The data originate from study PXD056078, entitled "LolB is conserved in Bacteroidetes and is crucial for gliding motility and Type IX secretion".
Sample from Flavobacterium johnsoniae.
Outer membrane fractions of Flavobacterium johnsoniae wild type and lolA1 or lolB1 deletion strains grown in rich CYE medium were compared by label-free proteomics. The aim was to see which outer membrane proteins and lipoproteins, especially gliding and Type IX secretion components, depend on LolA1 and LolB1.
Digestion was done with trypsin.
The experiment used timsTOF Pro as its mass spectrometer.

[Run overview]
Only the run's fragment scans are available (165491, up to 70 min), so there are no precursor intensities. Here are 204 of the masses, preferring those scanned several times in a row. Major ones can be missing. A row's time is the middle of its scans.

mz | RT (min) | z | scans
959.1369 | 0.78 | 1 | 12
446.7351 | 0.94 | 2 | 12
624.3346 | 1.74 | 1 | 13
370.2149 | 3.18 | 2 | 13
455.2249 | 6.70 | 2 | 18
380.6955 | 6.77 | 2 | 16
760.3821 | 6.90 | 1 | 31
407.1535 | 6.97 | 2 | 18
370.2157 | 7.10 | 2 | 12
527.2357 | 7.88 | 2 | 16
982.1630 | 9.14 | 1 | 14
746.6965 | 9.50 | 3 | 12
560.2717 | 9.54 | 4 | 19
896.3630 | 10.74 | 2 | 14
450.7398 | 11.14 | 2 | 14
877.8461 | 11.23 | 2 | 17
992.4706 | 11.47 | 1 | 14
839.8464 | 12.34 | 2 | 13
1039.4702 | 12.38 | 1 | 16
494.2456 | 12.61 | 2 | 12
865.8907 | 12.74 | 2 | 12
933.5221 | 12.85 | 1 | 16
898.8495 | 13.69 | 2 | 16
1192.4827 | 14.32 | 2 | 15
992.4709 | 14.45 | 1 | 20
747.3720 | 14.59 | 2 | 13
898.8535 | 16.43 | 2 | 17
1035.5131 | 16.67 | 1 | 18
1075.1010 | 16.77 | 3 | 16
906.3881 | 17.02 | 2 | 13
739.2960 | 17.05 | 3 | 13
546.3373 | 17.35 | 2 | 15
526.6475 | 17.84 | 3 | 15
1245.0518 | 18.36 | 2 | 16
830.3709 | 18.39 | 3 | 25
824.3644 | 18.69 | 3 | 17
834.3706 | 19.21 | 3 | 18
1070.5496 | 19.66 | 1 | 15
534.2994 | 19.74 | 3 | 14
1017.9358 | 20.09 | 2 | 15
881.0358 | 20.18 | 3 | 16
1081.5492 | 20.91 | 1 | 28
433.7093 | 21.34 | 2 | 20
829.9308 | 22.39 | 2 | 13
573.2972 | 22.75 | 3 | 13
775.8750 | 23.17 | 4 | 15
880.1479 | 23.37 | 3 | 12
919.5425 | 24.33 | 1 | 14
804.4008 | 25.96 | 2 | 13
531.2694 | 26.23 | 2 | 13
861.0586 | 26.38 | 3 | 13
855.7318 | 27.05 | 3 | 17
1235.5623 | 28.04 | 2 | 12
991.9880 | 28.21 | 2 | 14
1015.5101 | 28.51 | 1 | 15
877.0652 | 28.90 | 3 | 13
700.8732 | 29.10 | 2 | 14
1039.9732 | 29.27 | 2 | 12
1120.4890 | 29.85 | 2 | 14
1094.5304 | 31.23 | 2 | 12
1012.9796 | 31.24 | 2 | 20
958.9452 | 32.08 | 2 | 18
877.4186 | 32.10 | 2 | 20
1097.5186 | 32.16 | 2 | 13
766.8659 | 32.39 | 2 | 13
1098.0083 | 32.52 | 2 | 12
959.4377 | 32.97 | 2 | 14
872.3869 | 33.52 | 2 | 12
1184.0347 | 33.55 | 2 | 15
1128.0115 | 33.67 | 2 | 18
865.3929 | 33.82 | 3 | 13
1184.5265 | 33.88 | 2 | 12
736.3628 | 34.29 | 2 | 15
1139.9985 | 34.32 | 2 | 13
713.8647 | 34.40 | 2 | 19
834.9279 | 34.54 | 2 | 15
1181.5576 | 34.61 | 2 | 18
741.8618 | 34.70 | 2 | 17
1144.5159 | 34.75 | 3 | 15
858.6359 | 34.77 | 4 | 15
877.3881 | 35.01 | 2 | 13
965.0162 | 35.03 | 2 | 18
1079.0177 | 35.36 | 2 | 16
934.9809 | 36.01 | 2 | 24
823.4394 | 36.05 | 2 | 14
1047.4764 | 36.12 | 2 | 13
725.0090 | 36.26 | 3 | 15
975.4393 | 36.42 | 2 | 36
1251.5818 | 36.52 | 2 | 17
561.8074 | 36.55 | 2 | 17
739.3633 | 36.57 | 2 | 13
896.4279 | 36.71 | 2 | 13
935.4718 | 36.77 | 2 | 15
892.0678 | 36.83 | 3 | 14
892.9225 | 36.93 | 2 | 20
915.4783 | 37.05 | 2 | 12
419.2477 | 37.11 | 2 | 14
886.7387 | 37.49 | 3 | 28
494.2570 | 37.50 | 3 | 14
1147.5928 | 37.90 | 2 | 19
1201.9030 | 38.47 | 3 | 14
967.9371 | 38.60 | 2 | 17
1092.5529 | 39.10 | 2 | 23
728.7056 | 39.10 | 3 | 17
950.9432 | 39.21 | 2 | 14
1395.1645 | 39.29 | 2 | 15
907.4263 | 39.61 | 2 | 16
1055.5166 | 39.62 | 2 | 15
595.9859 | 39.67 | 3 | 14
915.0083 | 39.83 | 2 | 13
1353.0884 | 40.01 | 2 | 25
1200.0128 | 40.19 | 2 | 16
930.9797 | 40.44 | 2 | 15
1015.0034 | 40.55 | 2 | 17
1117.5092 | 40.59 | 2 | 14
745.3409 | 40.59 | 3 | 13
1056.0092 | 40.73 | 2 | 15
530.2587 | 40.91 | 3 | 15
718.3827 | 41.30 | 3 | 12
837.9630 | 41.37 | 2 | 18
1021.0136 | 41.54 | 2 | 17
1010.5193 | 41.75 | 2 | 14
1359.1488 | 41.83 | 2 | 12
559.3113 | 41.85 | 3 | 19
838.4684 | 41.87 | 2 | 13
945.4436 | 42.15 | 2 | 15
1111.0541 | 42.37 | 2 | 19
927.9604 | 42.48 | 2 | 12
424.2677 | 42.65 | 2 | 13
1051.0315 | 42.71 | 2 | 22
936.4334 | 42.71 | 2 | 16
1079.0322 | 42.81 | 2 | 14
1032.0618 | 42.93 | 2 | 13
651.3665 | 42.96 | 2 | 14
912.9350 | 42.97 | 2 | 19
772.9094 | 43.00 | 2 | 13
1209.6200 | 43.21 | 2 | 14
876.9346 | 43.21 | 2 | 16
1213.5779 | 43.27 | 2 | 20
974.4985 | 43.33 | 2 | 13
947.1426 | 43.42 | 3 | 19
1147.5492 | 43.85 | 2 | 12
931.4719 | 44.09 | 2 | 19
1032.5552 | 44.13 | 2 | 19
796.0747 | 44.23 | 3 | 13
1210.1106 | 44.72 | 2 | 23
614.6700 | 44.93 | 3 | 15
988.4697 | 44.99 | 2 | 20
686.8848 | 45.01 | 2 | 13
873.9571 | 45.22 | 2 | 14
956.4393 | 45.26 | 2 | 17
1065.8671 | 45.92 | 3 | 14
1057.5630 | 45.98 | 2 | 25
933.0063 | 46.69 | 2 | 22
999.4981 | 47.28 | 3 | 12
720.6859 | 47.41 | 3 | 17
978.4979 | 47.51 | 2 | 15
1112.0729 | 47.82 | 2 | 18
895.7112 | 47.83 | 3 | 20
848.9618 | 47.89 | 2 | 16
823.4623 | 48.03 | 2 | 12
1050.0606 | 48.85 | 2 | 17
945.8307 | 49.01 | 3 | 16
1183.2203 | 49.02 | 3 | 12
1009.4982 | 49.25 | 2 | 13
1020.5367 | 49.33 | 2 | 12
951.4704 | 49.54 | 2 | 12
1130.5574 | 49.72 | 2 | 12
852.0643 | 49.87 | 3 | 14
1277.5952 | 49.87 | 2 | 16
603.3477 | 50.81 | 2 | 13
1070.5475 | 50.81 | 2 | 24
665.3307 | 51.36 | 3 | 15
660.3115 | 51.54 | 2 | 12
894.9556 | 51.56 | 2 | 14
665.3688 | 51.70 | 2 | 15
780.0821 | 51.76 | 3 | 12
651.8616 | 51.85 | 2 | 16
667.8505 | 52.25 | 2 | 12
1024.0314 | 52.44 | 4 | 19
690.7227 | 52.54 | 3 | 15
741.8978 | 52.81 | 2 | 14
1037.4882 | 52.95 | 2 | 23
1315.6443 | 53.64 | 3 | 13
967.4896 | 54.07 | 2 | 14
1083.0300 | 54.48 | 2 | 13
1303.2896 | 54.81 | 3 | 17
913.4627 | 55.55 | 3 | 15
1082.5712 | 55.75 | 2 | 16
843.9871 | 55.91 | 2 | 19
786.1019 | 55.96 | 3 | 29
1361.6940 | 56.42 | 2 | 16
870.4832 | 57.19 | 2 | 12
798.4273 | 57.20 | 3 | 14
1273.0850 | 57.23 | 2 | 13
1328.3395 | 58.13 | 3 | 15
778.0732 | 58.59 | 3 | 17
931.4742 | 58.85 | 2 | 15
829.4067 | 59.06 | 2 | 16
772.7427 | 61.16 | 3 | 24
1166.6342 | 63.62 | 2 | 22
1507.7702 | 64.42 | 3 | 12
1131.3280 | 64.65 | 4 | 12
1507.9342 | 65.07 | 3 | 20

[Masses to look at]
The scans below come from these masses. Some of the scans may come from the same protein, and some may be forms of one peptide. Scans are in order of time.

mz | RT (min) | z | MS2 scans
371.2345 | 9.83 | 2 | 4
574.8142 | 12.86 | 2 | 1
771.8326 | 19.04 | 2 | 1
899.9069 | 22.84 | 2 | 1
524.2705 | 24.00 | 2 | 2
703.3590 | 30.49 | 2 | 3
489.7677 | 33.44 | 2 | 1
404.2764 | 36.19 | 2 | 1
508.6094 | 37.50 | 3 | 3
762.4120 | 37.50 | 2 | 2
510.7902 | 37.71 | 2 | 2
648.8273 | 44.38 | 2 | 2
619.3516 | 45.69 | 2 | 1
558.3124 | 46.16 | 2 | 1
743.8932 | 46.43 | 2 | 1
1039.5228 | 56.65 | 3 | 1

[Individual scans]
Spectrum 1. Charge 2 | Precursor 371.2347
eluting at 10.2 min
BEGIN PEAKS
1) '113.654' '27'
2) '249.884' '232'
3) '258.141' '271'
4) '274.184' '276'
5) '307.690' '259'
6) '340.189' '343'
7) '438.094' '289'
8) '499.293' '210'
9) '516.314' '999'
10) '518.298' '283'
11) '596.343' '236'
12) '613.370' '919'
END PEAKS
Marked peaks:
274.184  y2
258.141  b3
Assignment: SGLLPVR
Confidence in the match: 85%
Other contenders: n/a

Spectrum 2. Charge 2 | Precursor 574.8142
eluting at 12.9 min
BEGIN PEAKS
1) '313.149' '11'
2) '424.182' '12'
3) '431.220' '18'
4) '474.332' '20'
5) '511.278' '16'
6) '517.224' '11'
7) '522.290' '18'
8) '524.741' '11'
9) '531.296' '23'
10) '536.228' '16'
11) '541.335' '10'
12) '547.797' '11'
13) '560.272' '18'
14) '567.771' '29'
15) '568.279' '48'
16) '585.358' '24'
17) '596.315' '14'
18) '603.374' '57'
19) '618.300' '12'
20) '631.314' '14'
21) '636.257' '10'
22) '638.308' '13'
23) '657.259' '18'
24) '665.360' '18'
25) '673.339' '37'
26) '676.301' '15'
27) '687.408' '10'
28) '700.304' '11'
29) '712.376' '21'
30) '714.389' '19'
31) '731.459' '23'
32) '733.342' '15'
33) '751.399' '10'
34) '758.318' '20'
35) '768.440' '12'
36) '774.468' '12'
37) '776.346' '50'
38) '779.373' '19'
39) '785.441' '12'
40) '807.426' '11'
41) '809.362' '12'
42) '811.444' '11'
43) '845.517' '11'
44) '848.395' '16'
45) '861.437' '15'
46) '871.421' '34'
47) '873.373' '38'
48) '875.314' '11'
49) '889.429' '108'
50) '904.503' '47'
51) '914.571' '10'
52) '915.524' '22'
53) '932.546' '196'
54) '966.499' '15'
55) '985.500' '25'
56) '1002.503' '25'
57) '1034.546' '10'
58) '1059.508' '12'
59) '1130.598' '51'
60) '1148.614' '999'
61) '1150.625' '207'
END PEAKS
Marked peaks:
474.332  y4
603.374  y5
731.459  y6
845.517  y7
932.546  y8
531.296  y9^2
776.346  b7
889.429  b8
1002.503  b9
585.358  y5-H2O
915.524  y8-NH3
522.290  y9-H2O^2
871.421  b8-H2O
985.500  b9-NH3
861.437  a8
1148.614  prec
Assignment: SESNKETILK
Confidence in the match: 99%
Other contenders: n/a

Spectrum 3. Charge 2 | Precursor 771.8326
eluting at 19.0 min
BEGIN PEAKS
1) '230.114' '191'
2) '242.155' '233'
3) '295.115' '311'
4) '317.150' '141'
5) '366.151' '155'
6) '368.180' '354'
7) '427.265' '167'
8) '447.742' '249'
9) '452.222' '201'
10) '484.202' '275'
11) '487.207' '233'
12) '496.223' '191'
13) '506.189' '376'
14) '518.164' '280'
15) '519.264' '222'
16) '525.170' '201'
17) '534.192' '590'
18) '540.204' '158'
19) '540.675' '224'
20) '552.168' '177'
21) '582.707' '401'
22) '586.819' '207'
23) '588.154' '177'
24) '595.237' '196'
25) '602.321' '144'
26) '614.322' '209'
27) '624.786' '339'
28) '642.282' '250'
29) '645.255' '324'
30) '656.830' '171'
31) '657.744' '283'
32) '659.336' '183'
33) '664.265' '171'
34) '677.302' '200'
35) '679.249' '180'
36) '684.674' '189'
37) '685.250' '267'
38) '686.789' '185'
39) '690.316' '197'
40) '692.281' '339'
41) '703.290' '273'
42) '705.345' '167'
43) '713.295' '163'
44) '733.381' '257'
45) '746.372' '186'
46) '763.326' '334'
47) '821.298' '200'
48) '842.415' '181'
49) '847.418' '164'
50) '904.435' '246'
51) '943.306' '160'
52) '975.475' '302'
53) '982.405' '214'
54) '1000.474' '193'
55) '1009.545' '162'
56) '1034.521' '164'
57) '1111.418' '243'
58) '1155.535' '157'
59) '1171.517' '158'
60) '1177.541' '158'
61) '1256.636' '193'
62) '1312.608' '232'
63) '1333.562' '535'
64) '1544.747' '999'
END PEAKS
Marked peaks:
733.381  y7
847.418  y8
904.435  y9
975.475  y10
1177.541  y12
624.786  y13^2
690.316  y14^2
295.115  b2
366.151  b3
1111.418  b11
763.326  prec-NH3^2
Assignment: YMASDAGNDGEATIK
Confidence in the match: 90%
Other contenders: n/a

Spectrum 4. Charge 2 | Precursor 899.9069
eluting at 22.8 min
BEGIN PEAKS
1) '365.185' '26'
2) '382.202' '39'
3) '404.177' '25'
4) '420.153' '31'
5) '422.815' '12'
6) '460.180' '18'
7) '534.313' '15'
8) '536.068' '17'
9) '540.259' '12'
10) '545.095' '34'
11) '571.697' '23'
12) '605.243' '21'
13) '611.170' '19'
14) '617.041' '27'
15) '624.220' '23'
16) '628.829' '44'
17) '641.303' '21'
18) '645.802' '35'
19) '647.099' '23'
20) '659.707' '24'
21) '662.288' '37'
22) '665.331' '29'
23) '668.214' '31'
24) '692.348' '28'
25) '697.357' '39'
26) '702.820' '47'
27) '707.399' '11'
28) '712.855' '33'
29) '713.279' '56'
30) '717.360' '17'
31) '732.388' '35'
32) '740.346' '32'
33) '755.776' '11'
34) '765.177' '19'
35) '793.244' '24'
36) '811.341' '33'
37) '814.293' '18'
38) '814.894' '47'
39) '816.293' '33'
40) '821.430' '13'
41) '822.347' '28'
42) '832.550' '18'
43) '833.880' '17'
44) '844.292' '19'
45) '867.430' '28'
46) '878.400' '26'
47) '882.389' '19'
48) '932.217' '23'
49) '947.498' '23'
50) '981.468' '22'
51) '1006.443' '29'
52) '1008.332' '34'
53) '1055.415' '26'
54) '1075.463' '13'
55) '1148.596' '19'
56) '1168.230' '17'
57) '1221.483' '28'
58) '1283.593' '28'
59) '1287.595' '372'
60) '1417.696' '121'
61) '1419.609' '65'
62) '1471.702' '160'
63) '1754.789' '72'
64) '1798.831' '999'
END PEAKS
Marked peaks: -
Assignment: no reliable match

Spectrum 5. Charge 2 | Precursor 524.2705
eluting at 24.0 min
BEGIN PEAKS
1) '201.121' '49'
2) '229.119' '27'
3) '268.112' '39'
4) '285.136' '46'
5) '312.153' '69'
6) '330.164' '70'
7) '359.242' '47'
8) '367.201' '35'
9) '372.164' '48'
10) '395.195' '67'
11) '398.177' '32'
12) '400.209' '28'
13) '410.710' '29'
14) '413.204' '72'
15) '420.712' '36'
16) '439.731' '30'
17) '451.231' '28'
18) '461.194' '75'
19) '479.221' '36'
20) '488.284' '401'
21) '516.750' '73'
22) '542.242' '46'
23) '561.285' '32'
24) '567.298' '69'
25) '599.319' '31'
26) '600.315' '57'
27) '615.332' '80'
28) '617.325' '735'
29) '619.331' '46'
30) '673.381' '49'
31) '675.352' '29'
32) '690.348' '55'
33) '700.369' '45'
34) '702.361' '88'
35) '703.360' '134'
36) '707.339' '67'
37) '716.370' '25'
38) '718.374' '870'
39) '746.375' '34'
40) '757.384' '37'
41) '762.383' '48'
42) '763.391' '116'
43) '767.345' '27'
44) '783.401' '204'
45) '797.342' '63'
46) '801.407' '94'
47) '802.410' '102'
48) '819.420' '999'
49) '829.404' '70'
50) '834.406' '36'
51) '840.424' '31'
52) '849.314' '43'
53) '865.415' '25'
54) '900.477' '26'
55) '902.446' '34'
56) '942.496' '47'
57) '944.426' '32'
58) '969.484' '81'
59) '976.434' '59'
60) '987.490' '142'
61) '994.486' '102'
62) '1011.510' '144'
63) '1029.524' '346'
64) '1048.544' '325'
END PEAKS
Marked peaks:
359.242  y3
488.284  y4
617.325  y5
718.374  y6
819.420  y7
229.119  b2
330.164  b3
599.319  y5-H2O
700.369  y6-H2O
801.407  y7-H2O
312.153  b3-H2O
413.204  b4-H2O
542.242  b5-H2O
201.121  a2
Assignment: DLTTEEIAR
Confidence in the match: 99%
Other contenders: n/a

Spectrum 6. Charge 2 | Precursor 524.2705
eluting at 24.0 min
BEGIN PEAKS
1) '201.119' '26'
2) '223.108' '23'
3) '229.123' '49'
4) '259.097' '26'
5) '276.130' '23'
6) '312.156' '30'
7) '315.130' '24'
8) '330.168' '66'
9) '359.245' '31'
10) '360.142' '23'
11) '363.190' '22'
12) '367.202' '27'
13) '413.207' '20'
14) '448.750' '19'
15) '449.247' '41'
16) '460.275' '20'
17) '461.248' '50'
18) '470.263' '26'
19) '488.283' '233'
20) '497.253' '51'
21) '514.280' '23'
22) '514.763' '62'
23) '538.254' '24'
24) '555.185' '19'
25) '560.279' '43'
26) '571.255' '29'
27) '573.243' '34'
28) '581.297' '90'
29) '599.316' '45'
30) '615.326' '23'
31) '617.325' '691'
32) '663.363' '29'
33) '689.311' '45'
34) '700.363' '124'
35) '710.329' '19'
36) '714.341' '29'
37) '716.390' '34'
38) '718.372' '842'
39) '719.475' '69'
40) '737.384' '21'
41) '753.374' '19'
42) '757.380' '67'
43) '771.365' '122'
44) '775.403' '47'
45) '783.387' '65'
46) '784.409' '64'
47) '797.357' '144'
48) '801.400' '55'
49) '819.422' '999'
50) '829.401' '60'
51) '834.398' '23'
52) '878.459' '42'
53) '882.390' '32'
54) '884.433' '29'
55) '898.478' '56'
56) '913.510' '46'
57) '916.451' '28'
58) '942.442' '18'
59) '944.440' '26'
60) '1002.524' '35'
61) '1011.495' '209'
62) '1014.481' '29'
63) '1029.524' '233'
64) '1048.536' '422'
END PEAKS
The same precursor as scan 5 and at about the same time. Shared peaks include scan 5's b3, y3, y4, y5, y6 and y7.
Marked peaks:
359.245  y3
488.283  y4
617.325  y5
718.372  y6
819.422  y7
330.168  b3
689.311  b6
470.263  y4-H2O
599.316  y5-H2O
700.363  y6-H2O
801.400  y7-H2O
312.156  b3-H2O
413.207  b4-H2O
360.142  internal TEE
Assignment: DLTTEEIAR
Confidence in the match: 99%
Other contenders: n/a

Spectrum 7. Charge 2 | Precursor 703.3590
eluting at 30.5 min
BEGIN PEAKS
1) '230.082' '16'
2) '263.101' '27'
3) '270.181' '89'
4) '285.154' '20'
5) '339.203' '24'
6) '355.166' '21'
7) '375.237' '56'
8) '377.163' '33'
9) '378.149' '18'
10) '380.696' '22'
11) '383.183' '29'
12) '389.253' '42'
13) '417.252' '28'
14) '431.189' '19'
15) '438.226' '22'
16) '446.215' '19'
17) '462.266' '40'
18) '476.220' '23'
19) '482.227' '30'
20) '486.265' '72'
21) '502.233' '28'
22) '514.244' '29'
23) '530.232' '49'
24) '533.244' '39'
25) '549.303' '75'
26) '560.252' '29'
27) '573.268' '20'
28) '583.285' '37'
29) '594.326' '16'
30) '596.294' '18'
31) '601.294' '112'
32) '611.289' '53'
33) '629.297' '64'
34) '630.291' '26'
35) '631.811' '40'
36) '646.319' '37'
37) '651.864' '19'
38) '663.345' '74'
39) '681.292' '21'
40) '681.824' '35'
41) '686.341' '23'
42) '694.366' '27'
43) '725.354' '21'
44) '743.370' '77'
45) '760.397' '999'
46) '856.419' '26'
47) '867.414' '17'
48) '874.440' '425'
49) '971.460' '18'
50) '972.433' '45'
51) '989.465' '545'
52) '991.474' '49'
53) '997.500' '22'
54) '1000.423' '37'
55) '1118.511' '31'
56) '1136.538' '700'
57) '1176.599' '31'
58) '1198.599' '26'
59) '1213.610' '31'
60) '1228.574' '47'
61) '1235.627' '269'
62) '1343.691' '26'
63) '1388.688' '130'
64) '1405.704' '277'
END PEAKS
Marked peaks:
375.237  y3
462.266  y4
549.303  y5
663.345  y6
760.397  y7
380.696  y7^2
874.440  y8
989.465  y9
1136.538  y10
270.181  b3
417.252  b4
646.319  b6
743.370  b7
856.419  y8-H2O
971.460  y9-H2O
972.433  y9-NH3
1118.511  y10-H2O
560.252  y10-NH3^2
629.297  b6-NH3
725.354  b7-H2O
389.253  a4
1405.704  prec
263.101  internal FD
Assignment: GLVFDNPNSSTVR
Confidence in the match: 99%
Other contenders: n/a

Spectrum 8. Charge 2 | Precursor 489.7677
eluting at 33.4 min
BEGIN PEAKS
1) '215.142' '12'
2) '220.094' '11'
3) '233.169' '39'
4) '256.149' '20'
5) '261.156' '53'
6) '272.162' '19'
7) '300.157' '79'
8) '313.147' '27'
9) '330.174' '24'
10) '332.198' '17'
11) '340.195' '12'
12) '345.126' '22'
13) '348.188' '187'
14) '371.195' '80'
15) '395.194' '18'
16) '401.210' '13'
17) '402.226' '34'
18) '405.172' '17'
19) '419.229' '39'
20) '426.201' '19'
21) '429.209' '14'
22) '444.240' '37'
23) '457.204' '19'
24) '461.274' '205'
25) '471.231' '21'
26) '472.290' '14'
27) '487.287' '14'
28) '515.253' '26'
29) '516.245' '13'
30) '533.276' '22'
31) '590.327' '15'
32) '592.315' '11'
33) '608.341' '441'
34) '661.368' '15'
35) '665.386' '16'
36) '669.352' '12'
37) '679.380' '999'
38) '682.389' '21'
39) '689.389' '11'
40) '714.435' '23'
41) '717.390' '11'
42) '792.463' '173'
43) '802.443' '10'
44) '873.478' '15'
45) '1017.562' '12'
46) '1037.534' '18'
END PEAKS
Marked peaks:
261.156  y2
348.188  y3
461.274  y4
608.341  y5
679.380  y6
340.195  y6^2
792.463  y7
300.157  b3
371.195  b4
330.174  y3-H2O
444.240  y4-NH3
590.327  y5-H2O
661.368  y6-H2O
272.162  a3
332.198  internal IAF
419.229  internal AFIS
Assignment: DAIAFISNK
Confidence in the match: 99%
Other contenders: n/a

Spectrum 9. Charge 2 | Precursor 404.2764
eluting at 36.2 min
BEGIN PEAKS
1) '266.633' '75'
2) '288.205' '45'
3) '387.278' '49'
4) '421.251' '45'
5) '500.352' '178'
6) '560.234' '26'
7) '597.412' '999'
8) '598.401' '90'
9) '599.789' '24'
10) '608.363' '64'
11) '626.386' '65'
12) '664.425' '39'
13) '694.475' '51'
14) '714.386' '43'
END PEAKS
Marked peaks:
288.205  y2
387.278  y3
500.352  y4
597.412  y5
Assignment: LPPLVIR
Confidence in the match: 99%
Other contenders: n/a

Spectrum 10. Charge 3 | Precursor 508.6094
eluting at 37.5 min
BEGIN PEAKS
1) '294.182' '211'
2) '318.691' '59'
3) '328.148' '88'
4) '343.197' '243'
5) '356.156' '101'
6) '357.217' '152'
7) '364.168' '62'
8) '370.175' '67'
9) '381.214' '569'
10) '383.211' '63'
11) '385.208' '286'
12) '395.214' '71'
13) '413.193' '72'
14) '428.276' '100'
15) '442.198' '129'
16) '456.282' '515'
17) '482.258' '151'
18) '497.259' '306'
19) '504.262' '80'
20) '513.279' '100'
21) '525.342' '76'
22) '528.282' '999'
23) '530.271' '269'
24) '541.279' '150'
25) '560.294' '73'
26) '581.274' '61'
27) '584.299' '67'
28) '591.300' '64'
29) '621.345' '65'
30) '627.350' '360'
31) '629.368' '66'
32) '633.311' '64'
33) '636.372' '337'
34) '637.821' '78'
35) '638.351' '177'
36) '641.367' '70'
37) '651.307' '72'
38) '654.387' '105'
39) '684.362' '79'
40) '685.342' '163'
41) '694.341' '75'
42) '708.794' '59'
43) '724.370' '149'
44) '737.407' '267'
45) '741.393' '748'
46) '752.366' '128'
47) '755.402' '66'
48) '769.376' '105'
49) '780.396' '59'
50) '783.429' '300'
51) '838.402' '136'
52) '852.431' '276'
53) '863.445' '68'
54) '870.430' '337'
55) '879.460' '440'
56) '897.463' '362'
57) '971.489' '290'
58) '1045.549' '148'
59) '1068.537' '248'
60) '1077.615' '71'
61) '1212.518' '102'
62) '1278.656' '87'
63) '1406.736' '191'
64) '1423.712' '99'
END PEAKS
Marked peaks:
294.182  y2
381.214  y3
528.282  y4
627.350  y5
741.393  y6
870.430  y7
971.489  y8
1068.537  y9
343.197  b3
456.282  b4
654.387  b6
783.429  b7
897.463  b8
724.370  y6-NH3
852.431  y7-H2O
1406.736  y12-H2O
636.372  b6-H2O
318.691  b6-H2O^2
383.211  b7-H2O^2
879.460  b8-H2O
328.148  internal PTE
Assignment: VKDLPTENVFSFK
Confidence in the match: 99%
Other contenders: n/a

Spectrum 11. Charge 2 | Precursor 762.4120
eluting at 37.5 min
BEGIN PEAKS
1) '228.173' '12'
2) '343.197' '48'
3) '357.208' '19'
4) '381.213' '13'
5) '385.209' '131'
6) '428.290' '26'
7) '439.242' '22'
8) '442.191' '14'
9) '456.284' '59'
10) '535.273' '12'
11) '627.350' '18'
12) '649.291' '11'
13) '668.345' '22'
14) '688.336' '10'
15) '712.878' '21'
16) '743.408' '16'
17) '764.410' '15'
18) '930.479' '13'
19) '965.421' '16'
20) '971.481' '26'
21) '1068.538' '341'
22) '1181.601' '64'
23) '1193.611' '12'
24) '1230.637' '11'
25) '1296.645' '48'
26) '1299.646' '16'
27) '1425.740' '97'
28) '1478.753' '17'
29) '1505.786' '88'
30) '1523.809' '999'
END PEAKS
The same neutral mass as scan 10, in a different charge state and at about the same time. Recurring here: scan 10's b3, b4, y3, y5, y8 and y9.
Marked peaks:
381.213  y3
627.350  y5
971.481  y8
1068.538  y9
1296.645  y11
712.878  y12^2
228.173  b2
343.197  b3
456.284  b4
1230.637  b11
428.290  a4
1523.809  prec
442.191  internal PTEN
Assignment: VKDLPTENVFSFK
Confidence in the match: 99%
Other contenders: n/a

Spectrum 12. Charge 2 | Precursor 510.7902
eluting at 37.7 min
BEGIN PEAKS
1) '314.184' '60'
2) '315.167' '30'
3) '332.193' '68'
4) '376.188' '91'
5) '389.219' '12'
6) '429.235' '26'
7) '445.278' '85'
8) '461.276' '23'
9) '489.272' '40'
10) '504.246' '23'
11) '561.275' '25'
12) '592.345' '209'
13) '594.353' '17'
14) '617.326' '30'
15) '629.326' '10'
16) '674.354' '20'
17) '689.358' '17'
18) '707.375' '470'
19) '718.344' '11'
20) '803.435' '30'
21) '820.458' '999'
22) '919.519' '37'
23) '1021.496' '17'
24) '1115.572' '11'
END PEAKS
Marked peaks:
332.193  y3
445.278  y4
592.345  y5
707.375  y6
820.458  y7
919.519  y8
429.235  b4
314.184  y3-H2O
315.167  y3-NH3
689.358  y6-H2O
803.435  y7-NH3
376.188  internal IDF
389.219  internal FIQ
489.272  internal IDFI
504.246  internal DFIQ
Assignment: TVIDFIQGK
Confidence in the match: 99%
Other contenders: n/a

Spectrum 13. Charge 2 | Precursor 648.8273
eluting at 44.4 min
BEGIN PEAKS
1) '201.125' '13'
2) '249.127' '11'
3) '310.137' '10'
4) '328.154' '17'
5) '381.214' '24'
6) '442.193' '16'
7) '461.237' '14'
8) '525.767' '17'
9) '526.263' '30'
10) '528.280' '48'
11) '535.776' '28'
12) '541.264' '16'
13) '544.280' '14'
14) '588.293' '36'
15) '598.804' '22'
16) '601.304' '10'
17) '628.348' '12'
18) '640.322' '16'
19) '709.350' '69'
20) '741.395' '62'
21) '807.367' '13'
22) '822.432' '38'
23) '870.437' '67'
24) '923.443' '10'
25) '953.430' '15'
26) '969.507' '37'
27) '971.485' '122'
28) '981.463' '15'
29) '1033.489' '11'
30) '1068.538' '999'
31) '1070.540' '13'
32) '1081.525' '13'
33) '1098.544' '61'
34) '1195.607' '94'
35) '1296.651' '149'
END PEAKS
Against scan 10, this peptide measures about 227.17 Da lighter. The peaks in common include that scan's y3, y4, y6, y7, y8 and y9.
Marked peaks:
381.214  y3
528.280  y4
741.395  y6
870.437  y7
971.485  y8
1068.538  y9
525.767  y9-H2O^2
526.263  y9-NH3^2
201.125  a2
1296.651  prec
442.193  internal PTEN
541.264  internal PTENV
Assignment: DLPTENVFSFK
Confidence in the match: 99%
Other contenders: n/a

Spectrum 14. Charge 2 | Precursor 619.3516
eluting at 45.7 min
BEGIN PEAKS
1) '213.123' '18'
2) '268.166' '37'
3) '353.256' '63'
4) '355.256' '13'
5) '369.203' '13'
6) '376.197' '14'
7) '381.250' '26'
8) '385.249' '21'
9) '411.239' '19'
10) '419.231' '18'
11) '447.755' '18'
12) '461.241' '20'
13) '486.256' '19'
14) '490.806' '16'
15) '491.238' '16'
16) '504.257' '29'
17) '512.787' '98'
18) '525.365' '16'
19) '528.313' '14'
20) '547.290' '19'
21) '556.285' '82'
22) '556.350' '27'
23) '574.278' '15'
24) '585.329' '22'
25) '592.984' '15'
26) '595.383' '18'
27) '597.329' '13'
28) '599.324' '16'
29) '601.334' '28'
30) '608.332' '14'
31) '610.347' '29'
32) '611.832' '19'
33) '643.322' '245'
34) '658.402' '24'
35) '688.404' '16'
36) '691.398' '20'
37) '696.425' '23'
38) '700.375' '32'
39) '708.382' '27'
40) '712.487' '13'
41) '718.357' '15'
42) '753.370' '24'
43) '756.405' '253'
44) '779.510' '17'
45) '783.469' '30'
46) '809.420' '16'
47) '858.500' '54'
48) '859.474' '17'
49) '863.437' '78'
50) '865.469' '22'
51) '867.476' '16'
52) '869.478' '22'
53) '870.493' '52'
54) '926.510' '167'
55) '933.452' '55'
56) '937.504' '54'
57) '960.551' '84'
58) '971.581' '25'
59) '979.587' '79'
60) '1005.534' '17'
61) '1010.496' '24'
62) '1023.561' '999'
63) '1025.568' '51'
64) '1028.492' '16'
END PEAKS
Marked peaks:
556.285  y4
643.322  y5
756.405  y6
869.478  y7
926.510  y8
1023.561  y9
595.383  b6
610.347  prec-H2O^2
268.166  internal PGL
381.250  internal PGLI
419.231  internal ISAF
Assignment: LTPGLISAFYR
Confidence in the match: 99%
Other contenders: n/a

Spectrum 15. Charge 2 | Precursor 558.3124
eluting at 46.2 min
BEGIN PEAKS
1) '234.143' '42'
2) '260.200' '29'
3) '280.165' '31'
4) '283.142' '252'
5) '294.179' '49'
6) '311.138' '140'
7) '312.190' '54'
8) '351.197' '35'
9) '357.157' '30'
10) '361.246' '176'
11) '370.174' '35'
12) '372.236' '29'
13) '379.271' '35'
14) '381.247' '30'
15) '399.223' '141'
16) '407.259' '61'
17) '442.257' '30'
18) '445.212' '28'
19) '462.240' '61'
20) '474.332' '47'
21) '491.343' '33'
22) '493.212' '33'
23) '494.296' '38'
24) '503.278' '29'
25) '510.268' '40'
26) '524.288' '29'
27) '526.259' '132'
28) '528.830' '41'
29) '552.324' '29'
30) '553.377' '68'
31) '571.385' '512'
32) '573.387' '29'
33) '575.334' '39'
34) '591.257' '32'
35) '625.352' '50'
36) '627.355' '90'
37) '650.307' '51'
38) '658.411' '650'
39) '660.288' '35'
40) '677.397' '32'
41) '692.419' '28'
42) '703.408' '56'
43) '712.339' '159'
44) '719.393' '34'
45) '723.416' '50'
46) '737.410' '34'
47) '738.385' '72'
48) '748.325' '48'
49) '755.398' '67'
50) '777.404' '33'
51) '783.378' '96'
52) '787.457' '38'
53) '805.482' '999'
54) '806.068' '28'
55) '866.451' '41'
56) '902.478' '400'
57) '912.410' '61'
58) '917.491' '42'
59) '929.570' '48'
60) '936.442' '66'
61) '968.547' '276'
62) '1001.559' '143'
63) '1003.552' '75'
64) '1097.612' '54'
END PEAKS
Marked peaks: -
Assignment: unassigned

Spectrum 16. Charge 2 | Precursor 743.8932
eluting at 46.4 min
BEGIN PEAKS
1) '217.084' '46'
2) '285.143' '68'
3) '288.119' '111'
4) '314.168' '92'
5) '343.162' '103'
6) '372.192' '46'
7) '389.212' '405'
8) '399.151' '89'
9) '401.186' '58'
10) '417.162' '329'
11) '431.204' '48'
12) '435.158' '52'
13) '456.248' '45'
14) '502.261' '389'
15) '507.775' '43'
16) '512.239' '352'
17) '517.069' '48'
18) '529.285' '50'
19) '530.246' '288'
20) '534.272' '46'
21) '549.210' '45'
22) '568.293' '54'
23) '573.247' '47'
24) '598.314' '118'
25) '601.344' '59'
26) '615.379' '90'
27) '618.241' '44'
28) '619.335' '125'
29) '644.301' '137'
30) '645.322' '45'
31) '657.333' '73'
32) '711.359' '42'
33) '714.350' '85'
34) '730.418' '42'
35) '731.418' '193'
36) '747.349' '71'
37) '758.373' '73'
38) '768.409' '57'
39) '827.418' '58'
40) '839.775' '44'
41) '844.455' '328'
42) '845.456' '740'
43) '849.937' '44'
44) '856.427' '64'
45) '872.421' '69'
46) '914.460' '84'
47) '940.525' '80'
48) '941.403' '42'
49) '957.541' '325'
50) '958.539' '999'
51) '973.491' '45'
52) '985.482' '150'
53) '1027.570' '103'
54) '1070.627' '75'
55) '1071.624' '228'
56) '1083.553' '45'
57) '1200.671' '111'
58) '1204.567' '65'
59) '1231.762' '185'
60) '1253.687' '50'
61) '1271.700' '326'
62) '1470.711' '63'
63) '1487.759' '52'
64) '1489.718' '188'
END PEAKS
Marked peaks:
389.212  y3
615.379  y5
730.418  y6
844.455  y7
957.541  y8
1070.627  y9
217.084  b2
288.119  b3
417.162  b4
530.246  b5
985.482  b9
372.192  y3-NH3
827.418  y7-NH3
940.525  y8-NH3
1253.687  y11-NH3
399.151  b4-H2O
512.239  b5-H2O
343.162  internal IND
456.248  internal LIND
Assignment: SEAELINDLLNQK
Confidence in the match: 99%
Other contenders: n/a

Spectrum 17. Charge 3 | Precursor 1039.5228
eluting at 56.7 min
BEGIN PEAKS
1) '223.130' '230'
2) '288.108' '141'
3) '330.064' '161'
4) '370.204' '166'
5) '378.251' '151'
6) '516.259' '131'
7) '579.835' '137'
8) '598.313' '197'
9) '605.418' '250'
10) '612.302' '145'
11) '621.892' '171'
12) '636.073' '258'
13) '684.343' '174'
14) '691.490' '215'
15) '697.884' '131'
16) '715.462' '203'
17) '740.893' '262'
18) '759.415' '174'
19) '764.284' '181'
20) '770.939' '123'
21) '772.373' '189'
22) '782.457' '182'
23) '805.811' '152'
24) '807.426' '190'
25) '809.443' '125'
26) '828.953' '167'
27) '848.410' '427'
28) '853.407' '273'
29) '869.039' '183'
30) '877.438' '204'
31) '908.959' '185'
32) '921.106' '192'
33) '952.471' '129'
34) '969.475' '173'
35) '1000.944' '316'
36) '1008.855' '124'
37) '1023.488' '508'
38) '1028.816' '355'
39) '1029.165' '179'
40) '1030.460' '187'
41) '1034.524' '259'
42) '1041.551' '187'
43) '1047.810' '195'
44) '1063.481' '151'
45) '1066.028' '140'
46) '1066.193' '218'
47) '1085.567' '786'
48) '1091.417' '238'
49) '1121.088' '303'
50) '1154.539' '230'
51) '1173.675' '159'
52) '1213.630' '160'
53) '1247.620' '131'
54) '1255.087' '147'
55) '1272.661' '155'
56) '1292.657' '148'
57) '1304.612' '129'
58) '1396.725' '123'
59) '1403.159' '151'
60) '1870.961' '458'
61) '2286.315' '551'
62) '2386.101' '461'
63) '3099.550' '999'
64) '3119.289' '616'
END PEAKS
Marked peaks:
1085.567  y10
1213.630  y11
1247.620  b12
1304.612  b13
598.313  y11-H2O^2
1396.725  y13-NH3
Assignment: FVSENNGMIGVVGVNWLSQPSPNMVDVVK
Confidence in the match: 60%
Other contenders: n/a

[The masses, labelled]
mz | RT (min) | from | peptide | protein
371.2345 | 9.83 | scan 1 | SGLLPVR | Phosphate ABC transporter substrate-binding protein, PhoT family (A0A1M7ESP7)
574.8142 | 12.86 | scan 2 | SESNKETILK | Phosphate ABC transporter substrate-binding protein, PhoT family (A0A1M7ESP7)
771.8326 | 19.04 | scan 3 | YMASDAGNDGEATIK | Hydrophobic/amphiphilic exporter-1, HAE1 family (A0A1M6X0T4)
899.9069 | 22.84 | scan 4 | unknown | -
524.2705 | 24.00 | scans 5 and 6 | DLTTEEIAR | Phosphate ABC transporter substrate-binding protein, PhoT family (A0A1M7ESP7)
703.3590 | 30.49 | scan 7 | GLVFDNPNSSTVR | Phosphate ABC transporter substrate-binding protein, PhoT family (A0A1M7ESP7)
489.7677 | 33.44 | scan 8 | DAIAFISNK | Phosphate ABC transporter substrate-binding protein, PhoT family (A0A1M7ESP7)
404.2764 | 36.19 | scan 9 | LPPLVIR | Hydrophobic/amphiphilic exporter-1, HAE1 family (A0A1M6X0T4)
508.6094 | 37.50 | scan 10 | VKDLPTENVFSFK | Phosphate ABC transporter substrate-binding protein, PhoT family (A0A1M7ESP7)
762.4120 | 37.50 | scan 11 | VKDLPTENVFSFK | Phosphate ABC transporter substrate-binding protein, PhoT family (A0A1M7ESP7)
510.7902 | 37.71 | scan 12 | TVIDFIQGK | Phosphate ABC transporter substrate-binding protein, PhoT family (A0A1M7ESP7)
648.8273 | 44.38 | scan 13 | DLPTENVFSFK | Phosphate ABC transporter substrate-binding protein, PhoT family (A0A1M7ESP7)
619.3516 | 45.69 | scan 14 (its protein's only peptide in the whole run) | LTPGLISAFYR | EamA domain-containing protein (A0A1J7CRR1) (rests on one peptide)
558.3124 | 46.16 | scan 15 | unknown | -
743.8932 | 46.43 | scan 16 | SEAELINDLLNQK | Phosphate ABC transporter substrate-binding protein, PhoT family (A0A1M7ESP7)
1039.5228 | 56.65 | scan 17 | FVSENNGMIGVVGVNWLSQPSPNMVDVVK (uncertain) | Phosphate ABC transporter substrate-binding protein, PhoT family (A0A1M7ESP7), if the peptide is right

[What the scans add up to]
- Scans 1, 2, 5, 6, 7, 8, 10, 11, 12, 13 and 16: 9 peptides of Phosphate ABC transporter substrate-binding protein, PhoT family (SAMN05444388_1118, A0A1M7ESP7). These scans cover residues 26-35, 72-84, 93-101, 117-125, 136-144, 151-163, 171-183 and 284-290 of its 307 residues. Scan 17 may belong here too.
- Scans 3 and 9: 2 peptides of Hydrophobic/amphiphilic exporter-1, HAE1 family (SAMN05444388_102431, A0A1M6X0T4). These scans cover residues 77-91 and 118-124 of its 1055 residues.